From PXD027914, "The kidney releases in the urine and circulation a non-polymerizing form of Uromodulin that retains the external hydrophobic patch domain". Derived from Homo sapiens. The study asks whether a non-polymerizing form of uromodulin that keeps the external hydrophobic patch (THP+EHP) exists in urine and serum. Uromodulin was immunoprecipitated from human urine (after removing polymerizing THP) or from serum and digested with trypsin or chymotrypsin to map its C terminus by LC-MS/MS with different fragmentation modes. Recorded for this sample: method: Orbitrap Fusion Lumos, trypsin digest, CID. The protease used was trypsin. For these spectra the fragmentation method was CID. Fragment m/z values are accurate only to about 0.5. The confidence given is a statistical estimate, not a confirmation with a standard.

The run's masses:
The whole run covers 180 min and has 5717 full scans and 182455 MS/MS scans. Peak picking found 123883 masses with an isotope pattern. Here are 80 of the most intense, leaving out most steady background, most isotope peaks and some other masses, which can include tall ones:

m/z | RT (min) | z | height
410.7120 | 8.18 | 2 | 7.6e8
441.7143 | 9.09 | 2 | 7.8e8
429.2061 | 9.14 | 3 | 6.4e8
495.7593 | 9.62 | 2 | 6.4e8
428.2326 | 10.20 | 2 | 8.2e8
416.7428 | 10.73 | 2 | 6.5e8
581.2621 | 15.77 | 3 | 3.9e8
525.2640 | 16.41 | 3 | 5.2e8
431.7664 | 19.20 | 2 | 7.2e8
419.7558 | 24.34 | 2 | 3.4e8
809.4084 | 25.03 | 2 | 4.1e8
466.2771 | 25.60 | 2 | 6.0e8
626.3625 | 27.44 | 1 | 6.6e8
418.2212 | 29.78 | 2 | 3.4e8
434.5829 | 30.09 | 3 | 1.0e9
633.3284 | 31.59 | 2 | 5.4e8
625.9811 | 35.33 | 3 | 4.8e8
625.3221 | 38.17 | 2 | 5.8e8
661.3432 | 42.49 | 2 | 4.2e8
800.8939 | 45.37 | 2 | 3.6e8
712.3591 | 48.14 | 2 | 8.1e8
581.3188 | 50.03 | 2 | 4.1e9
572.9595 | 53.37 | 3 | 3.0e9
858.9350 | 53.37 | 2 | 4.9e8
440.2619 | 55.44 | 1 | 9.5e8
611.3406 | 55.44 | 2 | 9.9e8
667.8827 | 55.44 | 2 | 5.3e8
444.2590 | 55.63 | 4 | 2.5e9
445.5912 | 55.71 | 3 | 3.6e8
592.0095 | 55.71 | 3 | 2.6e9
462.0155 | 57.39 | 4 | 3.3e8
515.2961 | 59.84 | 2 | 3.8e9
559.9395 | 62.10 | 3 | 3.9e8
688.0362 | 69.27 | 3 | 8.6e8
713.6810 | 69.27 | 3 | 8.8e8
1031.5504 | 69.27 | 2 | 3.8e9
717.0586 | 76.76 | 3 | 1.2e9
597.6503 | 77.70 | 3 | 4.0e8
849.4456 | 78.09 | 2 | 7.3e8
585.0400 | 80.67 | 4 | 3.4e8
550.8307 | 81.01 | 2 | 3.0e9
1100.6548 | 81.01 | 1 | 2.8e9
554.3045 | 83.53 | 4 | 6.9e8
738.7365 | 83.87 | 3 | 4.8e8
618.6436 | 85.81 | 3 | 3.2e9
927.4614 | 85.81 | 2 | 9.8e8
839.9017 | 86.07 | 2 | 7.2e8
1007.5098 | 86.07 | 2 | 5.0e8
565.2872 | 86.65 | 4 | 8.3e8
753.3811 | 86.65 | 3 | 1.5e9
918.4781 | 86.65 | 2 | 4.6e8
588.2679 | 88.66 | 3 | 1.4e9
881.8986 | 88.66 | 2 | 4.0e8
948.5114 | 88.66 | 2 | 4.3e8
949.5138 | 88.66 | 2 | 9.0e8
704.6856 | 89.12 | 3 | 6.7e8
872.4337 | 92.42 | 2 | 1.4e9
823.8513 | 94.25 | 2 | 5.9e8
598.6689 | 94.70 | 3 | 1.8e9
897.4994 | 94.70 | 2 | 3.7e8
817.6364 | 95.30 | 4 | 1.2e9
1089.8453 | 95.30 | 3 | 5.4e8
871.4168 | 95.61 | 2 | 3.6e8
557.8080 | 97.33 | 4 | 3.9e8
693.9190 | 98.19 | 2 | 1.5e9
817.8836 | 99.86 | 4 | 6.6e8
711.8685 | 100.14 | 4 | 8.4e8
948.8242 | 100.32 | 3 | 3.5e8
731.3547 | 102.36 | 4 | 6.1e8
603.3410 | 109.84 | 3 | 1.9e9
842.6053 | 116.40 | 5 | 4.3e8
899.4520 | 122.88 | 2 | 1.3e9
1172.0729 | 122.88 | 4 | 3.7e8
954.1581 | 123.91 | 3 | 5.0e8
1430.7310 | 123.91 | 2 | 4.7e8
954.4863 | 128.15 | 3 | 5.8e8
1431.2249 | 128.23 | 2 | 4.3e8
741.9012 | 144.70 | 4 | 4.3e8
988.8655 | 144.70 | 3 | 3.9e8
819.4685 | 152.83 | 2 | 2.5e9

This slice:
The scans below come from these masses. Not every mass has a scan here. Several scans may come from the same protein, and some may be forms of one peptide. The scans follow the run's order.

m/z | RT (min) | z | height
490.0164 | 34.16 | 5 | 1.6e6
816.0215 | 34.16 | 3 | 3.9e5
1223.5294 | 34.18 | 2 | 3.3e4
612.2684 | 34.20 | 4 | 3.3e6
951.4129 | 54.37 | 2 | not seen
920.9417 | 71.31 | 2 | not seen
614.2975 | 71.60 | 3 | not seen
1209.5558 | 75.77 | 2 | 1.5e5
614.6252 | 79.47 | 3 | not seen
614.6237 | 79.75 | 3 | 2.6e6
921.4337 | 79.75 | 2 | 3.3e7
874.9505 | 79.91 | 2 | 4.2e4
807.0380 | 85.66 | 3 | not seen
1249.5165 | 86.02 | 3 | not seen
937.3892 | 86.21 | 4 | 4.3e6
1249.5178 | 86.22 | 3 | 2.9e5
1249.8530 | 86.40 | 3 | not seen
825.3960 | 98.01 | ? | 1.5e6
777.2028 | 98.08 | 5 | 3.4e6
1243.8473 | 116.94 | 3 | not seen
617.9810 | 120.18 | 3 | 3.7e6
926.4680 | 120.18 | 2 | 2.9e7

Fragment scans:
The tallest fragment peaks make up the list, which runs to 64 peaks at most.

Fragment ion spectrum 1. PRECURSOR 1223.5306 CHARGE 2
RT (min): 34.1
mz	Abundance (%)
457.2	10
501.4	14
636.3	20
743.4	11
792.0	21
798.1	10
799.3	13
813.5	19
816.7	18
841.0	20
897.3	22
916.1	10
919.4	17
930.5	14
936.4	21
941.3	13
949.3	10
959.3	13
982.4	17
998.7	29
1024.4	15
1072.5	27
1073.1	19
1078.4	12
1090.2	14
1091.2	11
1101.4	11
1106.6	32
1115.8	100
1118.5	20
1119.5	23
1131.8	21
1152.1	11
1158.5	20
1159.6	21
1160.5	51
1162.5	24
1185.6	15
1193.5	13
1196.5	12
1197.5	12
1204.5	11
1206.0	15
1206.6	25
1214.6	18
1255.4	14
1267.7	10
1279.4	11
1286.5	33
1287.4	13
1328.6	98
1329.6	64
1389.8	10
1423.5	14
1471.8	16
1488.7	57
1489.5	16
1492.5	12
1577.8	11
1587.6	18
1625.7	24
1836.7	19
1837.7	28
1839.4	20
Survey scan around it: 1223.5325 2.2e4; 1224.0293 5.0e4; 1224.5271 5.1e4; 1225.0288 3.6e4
Sequence: TDSFC(+57.02)PLHC(+57.02)PAHSHYSIC(+57.02)TR [0.99]
From: IgGFc-binding protein (FCGBP, Q9Y6R7)
Interpreted peaks:
y5: 636.3
y6: 799.3
y7: 936.4
y9: 1160.5
y11: 1328.6
y12: 1488.7
y13: 1625.7
y13^2: 813.5
y16^2: 998.7
y18^2: 1115.8
b9: 1118.5
b11: 1286.5
b12: 1423.5
y18-H2O^2: 1106.6
b10-H2O: 1197.5
b13-H2O: 1492.5
a8: 930.5
b11+i: 1287.4
y11+i: 1329.6

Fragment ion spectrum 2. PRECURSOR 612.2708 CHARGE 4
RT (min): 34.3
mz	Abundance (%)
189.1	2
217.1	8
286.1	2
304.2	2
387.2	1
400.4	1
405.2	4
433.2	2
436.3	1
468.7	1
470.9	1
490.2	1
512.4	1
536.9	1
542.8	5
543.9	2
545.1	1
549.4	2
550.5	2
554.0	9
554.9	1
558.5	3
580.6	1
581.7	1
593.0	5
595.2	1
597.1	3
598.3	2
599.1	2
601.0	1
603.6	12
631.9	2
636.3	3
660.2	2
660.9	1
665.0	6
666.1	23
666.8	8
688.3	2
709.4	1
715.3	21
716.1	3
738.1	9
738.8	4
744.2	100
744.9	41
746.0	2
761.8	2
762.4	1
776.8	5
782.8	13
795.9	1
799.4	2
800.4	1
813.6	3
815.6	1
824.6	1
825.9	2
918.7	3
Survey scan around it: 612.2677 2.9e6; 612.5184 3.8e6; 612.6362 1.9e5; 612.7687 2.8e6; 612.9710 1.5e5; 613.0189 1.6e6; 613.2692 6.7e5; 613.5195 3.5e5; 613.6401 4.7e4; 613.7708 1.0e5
The same neutral mass as scan 1, in a different charge state and at about the same time. Shared peaks include scan 1's y5, y6 and y13^2.
Sequence: TDSFC(+57.02)PLHC(+57.02)PAHSHYSIC(+57.02)TR [0.99]
From: IgGFc-binding protein (FCGBP, Q9Y6R7)
Interpreted peaks:
y4: 549.4
y5: 636.3
y6: 799.4
y11^2: 665.0
y12^2: 744.9
y13^2: 813.6
y13^3: 542.8
y15^2: 918.7
y16^3: 666.1
y17^3: 715.3
y18^3: 744.2
y19^3: 782.8
b2: 217.1
y18-H2O^3: 738.1
b3-H2O: 286.1
b4-H2O: 433.2
y6+i: 800.4

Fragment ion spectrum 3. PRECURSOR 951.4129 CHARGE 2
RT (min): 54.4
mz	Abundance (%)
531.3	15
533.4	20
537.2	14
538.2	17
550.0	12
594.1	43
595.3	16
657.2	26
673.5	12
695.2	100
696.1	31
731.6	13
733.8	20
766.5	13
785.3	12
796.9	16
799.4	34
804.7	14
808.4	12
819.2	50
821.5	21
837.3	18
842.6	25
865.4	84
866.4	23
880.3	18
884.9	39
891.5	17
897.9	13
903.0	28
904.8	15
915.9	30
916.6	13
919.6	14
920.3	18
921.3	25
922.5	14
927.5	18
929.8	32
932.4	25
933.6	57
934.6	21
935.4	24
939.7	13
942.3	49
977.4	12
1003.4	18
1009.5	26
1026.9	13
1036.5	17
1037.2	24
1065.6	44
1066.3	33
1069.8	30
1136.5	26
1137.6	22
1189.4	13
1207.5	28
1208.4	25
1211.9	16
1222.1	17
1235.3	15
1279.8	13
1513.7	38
Sequence: TC(+57.02)Q(+0.98)GSC(+57.02)AALSGLTGC(+57.02)TTR [0.55]
From: IgGFc-binding protein (FCGBP, Q9Y6R7), if the peptide is right
Interpreted peaks:
y4: 537.2
y5: 594.1
y7: 808.4
y8: 865.4
y10: 1065.6
y10^2: 533.4
y11: 1136.5
b8: 837.3
b10: 1037.2
y9-NH3: 935.4
b8-H2O: 819.2
b9-H2O: 932.4
y6 or b6: 695.2
b12-H2O or y12-H2O: 1189.4
y12 or b12: 1207.5
p-H2O^2: 942.3
y8+i: 866.4
y11+i: 1137.6

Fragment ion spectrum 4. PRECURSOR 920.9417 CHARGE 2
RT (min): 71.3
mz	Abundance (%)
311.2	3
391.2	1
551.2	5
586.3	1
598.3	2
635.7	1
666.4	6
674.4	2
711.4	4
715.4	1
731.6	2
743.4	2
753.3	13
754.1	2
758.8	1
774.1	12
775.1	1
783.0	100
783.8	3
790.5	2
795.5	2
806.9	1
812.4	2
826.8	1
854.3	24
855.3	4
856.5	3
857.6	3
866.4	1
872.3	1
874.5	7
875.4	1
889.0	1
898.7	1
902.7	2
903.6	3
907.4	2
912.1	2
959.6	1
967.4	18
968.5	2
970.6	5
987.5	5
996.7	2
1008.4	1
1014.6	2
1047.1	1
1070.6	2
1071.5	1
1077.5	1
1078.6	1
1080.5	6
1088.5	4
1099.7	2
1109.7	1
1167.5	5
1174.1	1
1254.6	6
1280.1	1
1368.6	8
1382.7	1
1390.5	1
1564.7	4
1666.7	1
Sequence: YLPVNSSLLTSDC(+57.02)SER [0.99]
From: IgGFc-binding protein (FCGBP, Q9Y6R7)
Interpreted peaks:
y3: 391.2
y4: 551.2
y5: 666.4
y6: 753.3
y7: 854.3
y8: 967.4
y9: 1080.5
y10: 1167.5
y11: 1254.6
y12: 1368.6
y14: 1564.7
y14^2: 783.0
b8: 874.5
b9: 987.5
b10: 1088.5
y14-H2O^2: 774.1
b9-NH3: 970.6
y6+i: 754.1
y7+i: 855.3
b8+i: 875.4
y8+i: 968.5

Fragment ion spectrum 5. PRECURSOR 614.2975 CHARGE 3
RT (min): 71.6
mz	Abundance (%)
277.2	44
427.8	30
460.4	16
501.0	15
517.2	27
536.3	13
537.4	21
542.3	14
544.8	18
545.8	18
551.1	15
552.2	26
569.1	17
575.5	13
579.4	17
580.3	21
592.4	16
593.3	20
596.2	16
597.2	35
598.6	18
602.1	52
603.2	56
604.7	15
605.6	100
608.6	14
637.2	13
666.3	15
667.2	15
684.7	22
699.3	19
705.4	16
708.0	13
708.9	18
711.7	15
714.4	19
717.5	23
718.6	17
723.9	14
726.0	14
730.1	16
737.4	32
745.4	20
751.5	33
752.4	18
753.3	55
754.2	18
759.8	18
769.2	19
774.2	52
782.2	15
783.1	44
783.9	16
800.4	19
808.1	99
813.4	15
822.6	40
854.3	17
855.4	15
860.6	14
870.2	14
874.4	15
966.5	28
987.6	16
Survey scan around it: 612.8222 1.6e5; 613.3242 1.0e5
Same neutral mass as scan 4, at another charge and at about the same time. Shared peaks include that scan's b8, b9, y4, y5, y6, y7 and y14^2.
Sequence: YLPVNSSLLTSDC(+57.02)SER [0.90]
From: IgGFc-binding protein (FCGBP, Q9Y6R7)
Interpreted peaks:
y4: 551.1
y5: 666.3
y6: 753.3
y7: 854.3
y7^2: 427.8
y14^2: 783.1
b2: 277.2
b8: 874.4
b9: 987.6
b10^2: 544.8
p-H2O^3: 608.6
y6+i: 754.2

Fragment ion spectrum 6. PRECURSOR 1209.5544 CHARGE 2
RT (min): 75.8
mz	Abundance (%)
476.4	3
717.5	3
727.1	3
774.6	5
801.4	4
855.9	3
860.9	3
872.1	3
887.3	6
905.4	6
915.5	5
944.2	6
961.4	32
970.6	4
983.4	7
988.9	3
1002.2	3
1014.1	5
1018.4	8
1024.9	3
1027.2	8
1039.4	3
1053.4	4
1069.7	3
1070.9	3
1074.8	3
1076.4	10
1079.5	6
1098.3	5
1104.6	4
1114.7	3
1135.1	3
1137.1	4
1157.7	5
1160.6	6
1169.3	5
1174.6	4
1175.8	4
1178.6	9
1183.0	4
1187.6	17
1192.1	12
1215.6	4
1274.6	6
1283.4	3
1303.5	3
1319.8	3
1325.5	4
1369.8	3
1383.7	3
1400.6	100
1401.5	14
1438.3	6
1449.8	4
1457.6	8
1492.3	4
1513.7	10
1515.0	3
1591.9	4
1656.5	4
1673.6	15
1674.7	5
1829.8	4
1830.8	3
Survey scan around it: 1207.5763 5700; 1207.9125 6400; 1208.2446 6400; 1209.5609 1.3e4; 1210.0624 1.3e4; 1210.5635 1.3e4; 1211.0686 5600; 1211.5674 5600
Sequence: FLLSQGVC(+57.02)IPVQDC(+57.02)GC(+57.02)THNGR [0.99]
From: IgGFc-binding protein (FCGBP, Q9Y6R7)
Interpreted peaks:
y7: 801.4
y8: 961.4
y9: 1076.4
y11: 1303.5
y12: 1400.6
y13: 1513.7
y14: 1673.6
y16: 1829.8
y16^2: 915.5
y19^2: 1079.5
b8: 905.4
b9: 1018.4
b13: 1457.6
y8-NH3: 944.2
y14-NH3: 1656.5
a7: 717.5
y12+i: 1401.5
y16+i: 1830.8

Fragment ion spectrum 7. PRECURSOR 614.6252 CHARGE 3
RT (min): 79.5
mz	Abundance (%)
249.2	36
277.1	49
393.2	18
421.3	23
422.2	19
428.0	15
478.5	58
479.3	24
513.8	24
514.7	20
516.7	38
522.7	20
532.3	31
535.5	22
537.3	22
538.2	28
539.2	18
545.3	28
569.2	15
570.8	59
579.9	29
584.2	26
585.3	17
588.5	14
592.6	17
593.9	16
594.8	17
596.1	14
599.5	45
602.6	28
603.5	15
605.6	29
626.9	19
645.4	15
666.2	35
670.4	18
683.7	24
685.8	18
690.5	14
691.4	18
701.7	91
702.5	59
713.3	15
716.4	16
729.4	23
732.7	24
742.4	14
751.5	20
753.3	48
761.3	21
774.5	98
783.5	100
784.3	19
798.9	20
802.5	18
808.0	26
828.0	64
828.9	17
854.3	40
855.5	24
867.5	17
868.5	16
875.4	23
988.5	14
Compared with scan 5, this peptide measures about 0.98 Da heavier. Shared peaks include scan 5's b2, b10^2, y5, y6, y7 and y14^2.
Sequence: YLPVN(+0.98)SSLLTSDC(+57.02)SER [0.95]
From: IgGFc-binding protein (FCGBP, Q9Y6R7)
Interpreted peaks:
y5: 666.2
y6: 753.3
y7: 854.3
y10^2: 584.2
y14^2: 783.5
b2: 277.1
b8: 875.4
b9: 988.5
b10^2: 545.3
a2: 249.2
y7+i: 855.5

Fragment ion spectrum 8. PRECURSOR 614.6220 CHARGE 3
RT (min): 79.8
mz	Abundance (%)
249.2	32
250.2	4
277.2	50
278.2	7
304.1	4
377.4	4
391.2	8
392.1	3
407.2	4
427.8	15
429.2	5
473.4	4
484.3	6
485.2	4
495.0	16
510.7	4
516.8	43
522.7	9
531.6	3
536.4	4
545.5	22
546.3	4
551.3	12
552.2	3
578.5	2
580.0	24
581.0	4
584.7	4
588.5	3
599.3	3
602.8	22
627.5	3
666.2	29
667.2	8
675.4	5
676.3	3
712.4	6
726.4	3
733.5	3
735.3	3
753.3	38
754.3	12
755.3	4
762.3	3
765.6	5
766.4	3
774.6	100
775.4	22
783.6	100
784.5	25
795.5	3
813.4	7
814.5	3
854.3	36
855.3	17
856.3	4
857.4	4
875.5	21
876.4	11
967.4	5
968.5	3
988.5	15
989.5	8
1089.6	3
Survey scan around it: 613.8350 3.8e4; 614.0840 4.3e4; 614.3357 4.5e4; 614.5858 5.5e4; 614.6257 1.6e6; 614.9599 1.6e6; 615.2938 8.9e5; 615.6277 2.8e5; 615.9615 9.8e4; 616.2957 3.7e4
The same precursor as scan 7 and at about the same time. The peaks in common include that scan's b2, b8, b9, b10^2, y5, y6, y7 and y14^2.
Sequence: YLPVN(+0.98)SSLLTSDC(+57.02)SER [0.95]
From: IgGFc-binding protein (FCGBP, Q9Y6R7)
Interpreted peaks:
y2: 304.1
y3: 391.2
y4: 551.3
y5: 666.2
y6: 753.3
y7: 854.3
y7^2: 427.8
y8: 967.4
y8^2: 484.3
y14^2: 783.6
b2: 277.2
b4: 473.4
b6: 675.4
b7: 762.3
b8: 875.5
b9: 988.5
b9^2: 495.0
b10: 1089.6
b10^2: 545.5
y14-H2O^2: 774.6
b11-H2O^2: 580.0
a2: 249.2
y3+i: 392.1
y4+i: 552.2
y5+i: 667.2
y6+i: 754.3
y7+i: 855.3
b8+i: 876.4
y8+i: 968.5
b9+i: 989.5

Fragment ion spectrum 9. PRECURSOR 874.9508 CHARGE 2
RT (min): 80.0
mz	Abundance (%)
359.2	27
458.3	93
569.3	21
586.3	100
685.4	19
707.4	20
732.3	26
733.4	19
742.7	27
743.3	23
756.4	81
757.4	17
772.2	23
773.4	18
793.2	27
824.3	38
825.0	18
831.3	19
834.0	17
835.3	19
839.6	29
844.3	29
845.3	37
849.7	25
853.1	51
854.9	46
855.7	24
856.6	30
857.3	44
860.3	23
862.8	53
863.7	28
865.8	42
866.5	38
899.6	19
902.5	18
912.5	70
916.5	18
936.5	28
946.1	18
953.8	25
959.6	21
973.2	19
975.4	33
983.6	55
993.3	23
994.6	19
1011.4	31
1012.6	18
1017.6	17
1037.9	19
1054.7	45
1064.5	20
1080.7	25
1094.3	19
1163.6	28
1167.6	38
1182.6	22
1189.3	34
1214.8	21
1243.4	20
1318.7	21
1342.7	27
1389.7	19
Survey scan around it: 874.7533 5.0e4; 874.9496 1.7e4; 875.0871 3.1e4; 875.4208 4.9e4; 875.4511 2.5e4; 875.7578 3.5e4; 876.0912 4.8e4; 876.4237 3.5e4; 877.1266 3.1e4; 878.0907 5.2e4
Sequence: YTAAC(+57.02)QAAGVAVKPWR [0.99]
From: IgGFc-binding protein (FCGBP, Q9Y6R7)
Interpreted peaks:
y3: 458.3
y4: 586.3
y5: 685.4
y6: 756.4
y8: 912.5
y9: 983.6
y10: 1054.7
y11: 1182.6
y12: 1342.7
y13^2: 707.4
b10: 993.3
b11: 1064.5
b12: 1163.6
y4-NH3: 569.3
b10-H2O: 975.4
p-H2O^2: 865.8
y6+i: 757.4

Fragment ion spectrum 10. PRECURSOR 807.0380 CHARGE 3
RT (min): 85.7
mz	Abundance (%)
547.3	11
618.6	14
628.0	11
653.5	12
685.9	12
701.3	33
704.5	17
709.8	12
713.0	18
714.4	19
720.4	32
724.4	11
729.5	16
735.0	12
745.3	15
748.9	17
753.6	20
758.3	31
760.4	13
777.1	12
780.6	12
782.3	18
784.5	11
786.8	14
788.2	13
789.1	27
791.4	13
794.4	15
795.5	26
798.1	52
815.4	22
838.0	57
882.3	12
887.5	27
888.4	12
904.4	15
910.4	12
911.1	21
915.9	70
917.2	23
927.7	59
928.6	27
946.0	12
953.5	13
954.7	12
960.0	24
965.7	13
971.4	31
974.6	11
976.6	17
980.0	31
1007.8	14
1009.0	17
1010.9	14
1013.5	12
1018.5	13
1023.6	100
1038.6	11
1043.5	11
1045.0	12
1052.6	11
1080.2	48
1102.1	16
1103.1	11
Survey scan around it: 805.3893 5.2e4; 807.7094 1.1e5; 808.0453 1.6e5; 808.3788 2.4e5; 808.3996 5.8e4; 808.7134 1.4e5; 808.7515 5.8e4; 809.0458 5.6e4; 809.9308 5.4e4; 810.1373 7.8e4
Sequence: FLLSQGVC(+57.02)IPVQDC(+57.02)GC(+57.02)THN(+0.98)GR [0.75] or FLLSQGVC(+57.02)IPVQ(+0.98)DC(+57.02)GC(+57.02)THNGR [0.15]
From: IgGFc-binding protein (FCGBP, Q9Y6R7)
Interpreted peaks, taking the likeliest candidate:
y6: 745.3
y12^2: 701.3
y16^2: 915.9
y17^2: 980.0
y18^2: 1023.6
y19^2: 1080.2
b9: 1018.5
b13^2: 729.5
y19^3 or b13-H2O^2: 720.4
y13^2 or y20^3: 758.3
y14^2 or b15^2: 838.0
y15^2 or b8-H2O: 887.5

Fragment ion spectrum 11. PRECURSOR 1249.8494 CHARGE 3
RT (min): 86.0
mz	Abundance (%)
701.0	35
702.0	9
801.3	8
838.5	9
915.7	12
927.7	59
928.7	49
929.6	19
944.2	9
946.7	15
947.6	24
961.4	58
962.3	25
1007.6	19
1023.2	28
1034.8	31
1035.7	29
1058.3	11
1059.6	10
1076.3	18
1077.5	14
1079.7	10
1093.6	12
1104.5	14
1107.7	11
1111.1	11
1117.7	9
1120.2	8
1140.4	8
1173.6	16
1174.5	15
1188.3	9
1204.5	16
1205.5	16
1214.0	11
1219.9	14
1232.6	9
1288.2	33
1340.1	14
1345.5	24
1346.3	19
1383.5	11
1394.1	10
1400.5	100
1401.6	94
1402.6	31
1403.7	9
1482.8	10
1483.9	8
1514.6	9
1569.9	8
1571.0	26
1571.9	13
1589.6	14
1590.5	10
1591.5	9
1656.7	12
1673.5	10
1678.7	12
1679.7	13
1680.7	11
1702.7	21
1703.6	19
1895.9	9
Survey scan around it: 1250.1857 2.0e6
Sequence: C(+57.02)FEGC(+57.02)EC(+57.02)DDRFLLSQ(+0.98)GVC(+57.02)IPVQDC(+57.02)GC(+57.02)THNGR [0.35] or C(+57.02)FEGC(+57.02)EC(+57.02)DDRFLLSQGVC(+57.02)IPVQ(+0.98)DC(+57.02)GC(+57.02)THNGR [0.25] or C(+57.02)FEGC(+57.02)EC(+57.02)DDRFLLSQGVC(+57.02)IPVQDC(+57.02)GC(+57.02)THNGR picked at isotope +1 [0.20]
From: IgGFc-binding protein (FCGBP, Q9Y6R7), if the peptide is right
Interpreted peaks, taking the likeliest candidate:
y7: 801.3
y8: 961.4
y9: 1076.3
y10: 1204.5
y12: 1400.5
y12^2: 701.0
y16^2: 915.7
y22^2: 1288.2
y23^2: 1345.5
b8: 1058.3
b12: 1589.6
b13: 1702.7
y12-NH3: 1383.5
b20-H2O^2: 1214.0
b23^2 or y24-H2O^2: 1394.1
y8+i: 962.3
y9+i: 1077.5
y12+i: 1401.6
b12+i: 1590.5
b13+i: 1703.6

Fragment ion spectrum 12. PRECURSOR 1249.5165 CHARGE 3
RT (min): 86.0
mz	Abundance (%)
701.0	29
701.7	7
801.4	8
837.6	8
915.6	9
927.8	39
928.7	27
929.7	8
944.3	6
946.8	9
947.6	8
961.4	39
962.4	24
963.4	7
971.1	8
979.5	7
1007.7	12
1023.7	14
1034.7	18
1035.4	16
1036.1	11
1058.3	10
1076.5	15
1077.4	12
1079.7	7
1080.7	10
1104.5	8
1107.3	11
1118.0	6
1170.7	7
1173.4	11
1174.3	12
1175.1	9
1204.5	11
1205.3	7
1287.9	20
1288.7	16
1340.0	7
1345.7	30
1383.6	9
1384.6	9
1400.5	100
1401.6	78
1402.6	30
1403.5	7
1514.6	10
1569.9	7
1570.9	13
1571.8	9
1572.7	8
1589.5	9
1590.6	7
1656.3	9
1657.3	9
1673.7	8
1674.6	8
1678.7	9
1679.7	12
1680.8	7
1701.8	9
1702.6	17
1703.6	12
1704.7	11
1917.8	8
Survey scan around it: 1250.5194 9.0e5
Compared with scan 6, this peptide measures about 1328.43 Da heavier. The peaks in common include scan 6's y7, y8, y9, y12, y14, y16^2 and y19^2.
Sequence: C(+57.02)FEGC(+57.02)EC(+57.02)DDRFLLSQGVC(+57.02)IPVQDC(+57.02)GC(+57.02)THNGR [0.90]
From: IgGFc-binding protein (FCGBP, Q9Y6R7)
Interpreted peaks:
y7: 801.4
y8: 961.4
y9: 1076.5
y10: 1204.5
y12: 1400.5
y12^2: 701.0
y14: 1673.7
y14^2: 837.6
y16^2: 915.6
y19^2: 1079.7
y22^2: 1287.9
y28^3: 1104.5
b8: 1058.3
b9: 1173.4
b12: 1589.5
b13: 1702.6
b15: 1917.8
b19^2: 1174.3
y8-NH3: 944.3
y12-NH3: 1383.6
b23-H2O^2: 1384.6
y8+i: 962.4
y9+i: 1077.4
y10+i: 1205.3
y12+i: 1401.6
b12+i: 1590.6
y14+i: 1674.6
b13+i: 1703.6

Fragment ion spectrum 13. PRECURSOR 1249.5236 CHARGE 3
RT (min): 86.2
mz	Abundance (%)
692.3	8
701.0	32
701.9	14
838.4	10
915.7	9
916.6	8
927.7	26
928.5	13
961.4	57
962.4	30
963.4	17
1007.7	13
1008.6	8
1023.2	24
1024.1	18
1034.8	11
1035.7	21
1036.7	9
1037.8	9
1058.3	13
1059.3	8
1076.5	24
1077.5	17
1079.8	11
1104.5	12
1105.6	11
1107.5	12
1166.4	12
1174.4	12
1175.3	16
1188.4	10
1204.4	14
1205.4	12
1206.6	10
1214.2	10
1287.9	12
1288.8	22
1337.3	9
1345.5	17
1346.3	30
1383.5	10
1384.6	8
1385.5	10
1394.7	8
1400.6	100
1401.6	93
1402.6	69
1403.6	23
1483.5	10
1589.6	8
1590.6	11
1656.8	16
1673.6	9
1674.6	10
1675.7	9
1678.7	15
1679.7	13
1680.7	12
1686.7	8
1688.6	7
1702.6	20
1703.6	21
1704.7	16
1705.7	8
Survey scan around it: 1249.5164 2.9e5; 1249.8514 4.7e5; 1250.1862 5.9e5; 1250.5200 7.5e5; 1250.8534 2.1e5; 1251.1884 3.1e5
The same precursor as scan 12 and at about the same time. The peaks in common include scan 12's y9, y10, y12, y12^2, y14, y16^2, y19^2 and y22^2.
Sequence: C(+57.02)FEGC(+57.02)EC(+57.02)DDRFLLSQGVC(+57.02)IPVQDC(+57.02)GC(+57.02)THNGR [0.90]
From: IgGFc-binding protein (FCGBP, Q9Y6R7)
Interpreted peaks:
y8: 961.4
y9: 1076.5
y10: 1204.4
y12: 1400.6
y12^2: 701.0
y14: 1673.6
y16^2: 915.7
y18^2: 1023.2
y19^2: 1079.8
y22^2: 1287.9
b8: 1058.3
b12: 1589.6
b13: 1702.6
y12-NH3: 1383.5
y8+i: 962.4
b8+i: 1059.3
y9+i: 1077.5
y10+i: 1205.4
y12+i: 1401.6
y14+i: 1674.6
b13+i: 1703.6

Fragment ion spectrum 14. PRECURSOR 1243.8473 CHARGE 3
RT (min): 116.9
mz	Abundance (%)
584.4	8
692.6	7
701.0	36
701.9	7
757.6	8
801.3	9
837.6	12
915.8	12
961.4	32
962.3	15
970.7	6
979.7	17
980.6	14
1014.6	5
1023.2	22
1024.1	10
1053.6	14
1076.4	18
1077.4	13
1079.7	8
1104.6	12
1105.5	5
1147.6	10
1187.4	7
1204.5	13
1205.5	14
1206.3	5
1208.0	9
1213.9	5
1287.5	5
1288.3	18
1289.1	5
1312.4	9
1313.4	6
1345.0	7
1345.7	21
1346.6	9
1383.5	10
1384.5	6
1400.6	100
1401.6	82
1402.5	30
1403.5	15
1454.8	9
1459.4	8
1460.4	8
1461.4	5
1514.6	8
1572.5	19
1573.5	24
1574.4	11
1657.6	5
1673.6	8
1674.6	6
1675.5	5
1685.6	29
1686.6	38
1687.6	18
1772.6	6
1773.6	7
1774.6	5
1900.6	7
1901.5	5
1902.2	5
Against scan 12, this peptide measures about 17.01 Da lighter. Shared peaks include that scan's y10, y12, y12^2, y14, y14^2, y16^2, y19^2 and y22^2. Shifted by that mass: that scan's b12 to 1572.5, b13 to 1685.6.
Sequence: C(+39.99)FEGC(+57.02)EC(+57.02)DDRFLLSQGVC(+57.02)IPVQDC(+57.02)GC(+57.02)THNGR [0.65]
From: IgGFc-binding protein (FCGBP, Q9Y6R7), if the peptide is right
Interpreted peaks:
y5: 584.4
y7: 801.3
y8: 961.4
y9: 1076.4
y10: 1204.5
y12: 1400.6
y12^2: 701.0
y14: 1673.6
y14^2: 837.6
y16^2: 915.8
y19^2: 1079.7
y22^2: 1287.5
y23^2: 1345.0
b10: 1312.4
b11: 1459.4
b12: 1572.5
b13: 1685.6
b14: 1772.6
b20^2: 1213.9
b26^2: 1573.5
y10-NH3: 1187.4
y12-NH3: 1383.5
a13: 1657.6
y17^2 or b16^2: 979.7
y18^2 or b8-H2O: 1023.2
b20-NH3^2 or b20-H2O^2: 1205.5
y8+i: 962.3
y9+i: 1077.4
b10+i: 1313.4
y12-NH3+i: 1384.5
y12+i: 1401.6
b11+i: 1460.4
y14+i: 1674.6
b14+i: 1773.6

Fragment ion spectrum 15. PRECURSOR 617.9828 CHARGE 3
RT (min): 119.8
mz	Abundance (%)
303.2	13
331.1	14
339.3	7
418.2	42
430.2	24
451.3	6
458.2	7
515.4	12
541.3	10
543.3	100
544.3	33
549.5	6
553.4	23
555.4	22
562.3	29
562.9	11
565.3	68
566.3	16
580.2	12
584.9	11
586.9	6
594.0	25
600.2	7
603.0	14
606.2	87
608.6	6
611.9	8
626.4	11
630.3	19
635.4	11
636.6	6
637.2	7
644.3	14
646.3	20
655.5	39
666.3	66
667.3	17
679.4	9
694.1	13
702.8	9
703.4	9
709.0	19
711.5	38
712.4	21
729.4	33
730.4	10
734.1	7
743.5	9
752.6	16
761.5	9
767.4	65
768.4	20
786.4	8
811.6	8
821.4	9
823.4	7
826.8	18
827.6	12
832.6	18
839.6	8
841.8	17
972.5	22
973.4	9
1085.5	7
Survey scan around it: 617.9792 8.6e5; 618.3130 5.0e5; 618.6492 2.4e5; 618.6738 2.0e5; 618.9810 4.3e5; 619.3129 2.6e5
Sequence: GLC(+57.02)VLSVGAN(+0.98)LTTFDGAR [0.98]
From: IgGFc-binding protein (FCGBP, Q9Y6R7)
Interpreted peaks:
y3: 303.2
y4: 418.2
y5: 565.3
y6: 666.3
y7: 767.4
y11^2: 562.3
y12^2: 611.9
y13^2: 655.5
y15^2: 761.5
y16^2: 841.8
b3: 331.1
b4: 430.2
b6: 630.3
b7: 729.4
b8: 786.4
b10: 972.5
b11: 1085.5
b12^2: 594.0
b13^2: 644.3
b17^2: 839.6
y11-H2O^2: 553.4
y12-H2O^2: 603.0
y16-H2O^2: 832.6
b12-H2O^2: 584.9
b13-H2O^2: 635.4
b14-H2O^2: 709.0
b5 or b11^2: 543.3
y5+i: 566.3
y6+i: 667.3
b7+i: 730.4
b10+i: 973.4

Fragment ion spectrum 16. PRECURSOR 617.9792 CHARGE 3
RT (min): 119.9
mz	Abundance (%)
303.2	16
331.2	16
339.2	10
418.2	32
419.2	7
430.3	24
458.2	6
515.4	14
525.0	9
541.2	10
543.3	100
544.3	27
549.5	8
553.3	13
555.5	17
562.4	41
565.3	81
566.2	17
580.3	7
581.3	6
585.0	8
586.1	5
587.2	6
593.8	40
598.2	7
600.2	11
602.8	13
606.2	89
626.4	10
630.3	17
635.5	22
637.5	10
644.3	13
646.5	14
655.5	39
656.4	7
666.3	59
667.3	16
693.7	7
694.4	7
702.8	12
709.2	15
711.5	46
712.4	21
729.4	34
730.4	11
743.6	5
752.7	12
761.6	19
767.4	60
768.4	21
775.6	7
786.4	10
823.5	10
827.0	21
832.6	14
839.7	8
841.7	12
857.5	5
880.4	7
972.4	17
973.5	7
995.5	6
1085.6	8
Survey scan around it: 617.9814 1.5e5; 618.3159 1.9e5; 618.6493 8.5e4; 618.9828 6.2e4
The same precursor as scan 15 and at about the same time. The peaks in common include that scan's y4, y5, y6, y7, y11^2, y13^2, y15^2 and y16^2.
Sequence: GLC(+57.02)VLSVGAN(+0.98)LTTFDGAR [0.99]
From: IgGFc-binding protein (FCGBP, Q9Y6R7)
Interpreted peaks:
y3: 303.2
y4: 418.2
y5: 565.3
y6: 666.3
y7: 767.4
y8: 880.4
y9: 995.5
y11^2: 562.4
y13^2: 655.5
y15^2: 761.6
y16^2: 841.7
b3: 331.2
b4: 430.3
b6: 630.3
b7: 729.4
b8: 786.4
b9: 857.5
b10: 972.4
b11: 1085.6
b12^2: 593.8
b13^2: 644.3
b15^2: 775.6
b17^2: 839.7
y11-H2O^2: 553.3
y12-H2O^2: 602.8
y13-H2O^2: 646.5
b12-H2O^2: 585.0
b13-H2O^2: 635.5
b5 or b11^2: 543.3
y4+i: 419.2
y5+i: 566.2
y6+i: 667.3
b7+i: 730.4
b10+i: 973.5

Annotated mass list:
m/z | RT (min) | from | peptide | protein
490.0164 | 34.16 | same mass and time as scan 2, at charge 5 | TDSFC(+57.02)PLHC(+57.02)PAHSHYSIC(+57.02)TR | FCGBP
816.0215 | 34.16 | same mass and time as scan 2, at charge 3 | TDSFC(+57.02)PLHC(+57.02)PAHSHYSIC(+57.02)TR | FCGBP
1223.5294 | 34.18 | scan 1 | TDSFC(+57.02)PLHC(+57.02)PAHSHYSIC(+57.02)TR | FCGBP
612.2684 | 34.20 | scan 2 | TDSFC(+57.02)PLHC(+57.02)PAHSHYSIC(+57.02)TR | FCGBP
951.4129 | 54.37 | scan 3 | TC(+57.02)Q(+0.98)GSC(+57.02)AALSGLTGC(+57.02)TTR (uncertain) | FCGBP, if the peptide is right
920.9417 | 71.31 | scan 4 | YLPVNSSLLTSDC(+57.02)SER | FCGBP
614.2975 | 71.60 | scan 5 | YLPVNSSLLTSDC(+57.02)SER | FCGBP
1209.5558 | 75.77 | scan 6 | FLLSQGVC(+57.02)IPVQDC(+57.02)GC(+57.02)THNGR | FCGBP
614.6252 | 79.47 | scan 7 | YLPVN(+0.98)SSLLTSDC(+57.02)SER | FCGBP
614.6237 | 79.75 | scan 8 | YLPVN(+0.98)SSLLTSDC(+57.02)SER | FCGBP
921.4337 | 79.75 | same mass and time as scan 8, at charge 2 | YLPVN(+0.98)SSLLTSDC(+57.02)SER | FCGBP
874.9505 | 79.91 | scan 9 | YTAAC(+57.02)QAAGVAVKPWR | FCGBP
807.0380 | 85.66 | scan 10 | FLLSQGVC(+57.02)IPVQDC(+57.02)GC(+57.02)THN(+0.98)GR (site uncertain) | FCGBP
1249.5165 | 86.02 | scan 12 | C(+57.02)FEGC(+57.02)EC(+57.02)DDRFLLSQGVC(+57.02)IPVQDC(+57.02)GC(+57.02)THNGR | FCGBP
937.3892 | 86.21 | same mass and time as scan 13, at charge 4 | C(+57.02)FEGC(+57.02)EC(+57.02)DDRFLLSQGVC(+57.02)IPVQDC(+57.02)GC(+57.02)THNGR | FCGBP
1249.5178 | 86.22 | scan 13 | C(+57.02)FEGC(+57.02)EC(+57.02)DDRFLLSQGVC(+57.02)IPVQDC(+57.02)GC(+57.02)THNGR | FCGBP
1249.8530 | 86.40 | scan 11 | C(+57.02)FEGC(+57.02)EC(+57.02)DDRFLLSQ(+0.98)GVC(+57.02)IPVQDC(+57.02)GC(+57.02)THNGR (only a guess) | FCGBP, if the peptide is right
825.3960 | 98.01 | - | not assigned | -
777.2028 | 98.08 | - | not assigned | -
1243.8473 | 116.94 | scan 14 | C(+39.99)FEGC(+57.02)EC(+57.02)DDRFLLSQGVC(+57.02)IPVQDC(+57.02)GC(+57.02)THNGR (uncertain) | FCGBP, if the peptide is right
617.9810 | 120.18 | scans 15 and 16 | GLC(+57.02)VLSVGAN(+0.98)LTTFDGAR | FCGBP
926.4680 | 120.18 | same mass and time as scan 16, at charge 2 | GLC(+57.02)VLSVGAN(+0.98)LTTFDGAR | FCGBP

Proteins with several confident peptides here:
- Scans 1, 2, 4, 5, 6, 7, 8, 9, 10, 12, 13, 15 and 16: 6 peptides of IgGFc-binding protein (FCGBP, Q9Y6R7). These scans cover residues 5097-5132, 5151-5197 and 5233-5250 of its 5405 residues. Scans 3, 11 and 14 may belong here too.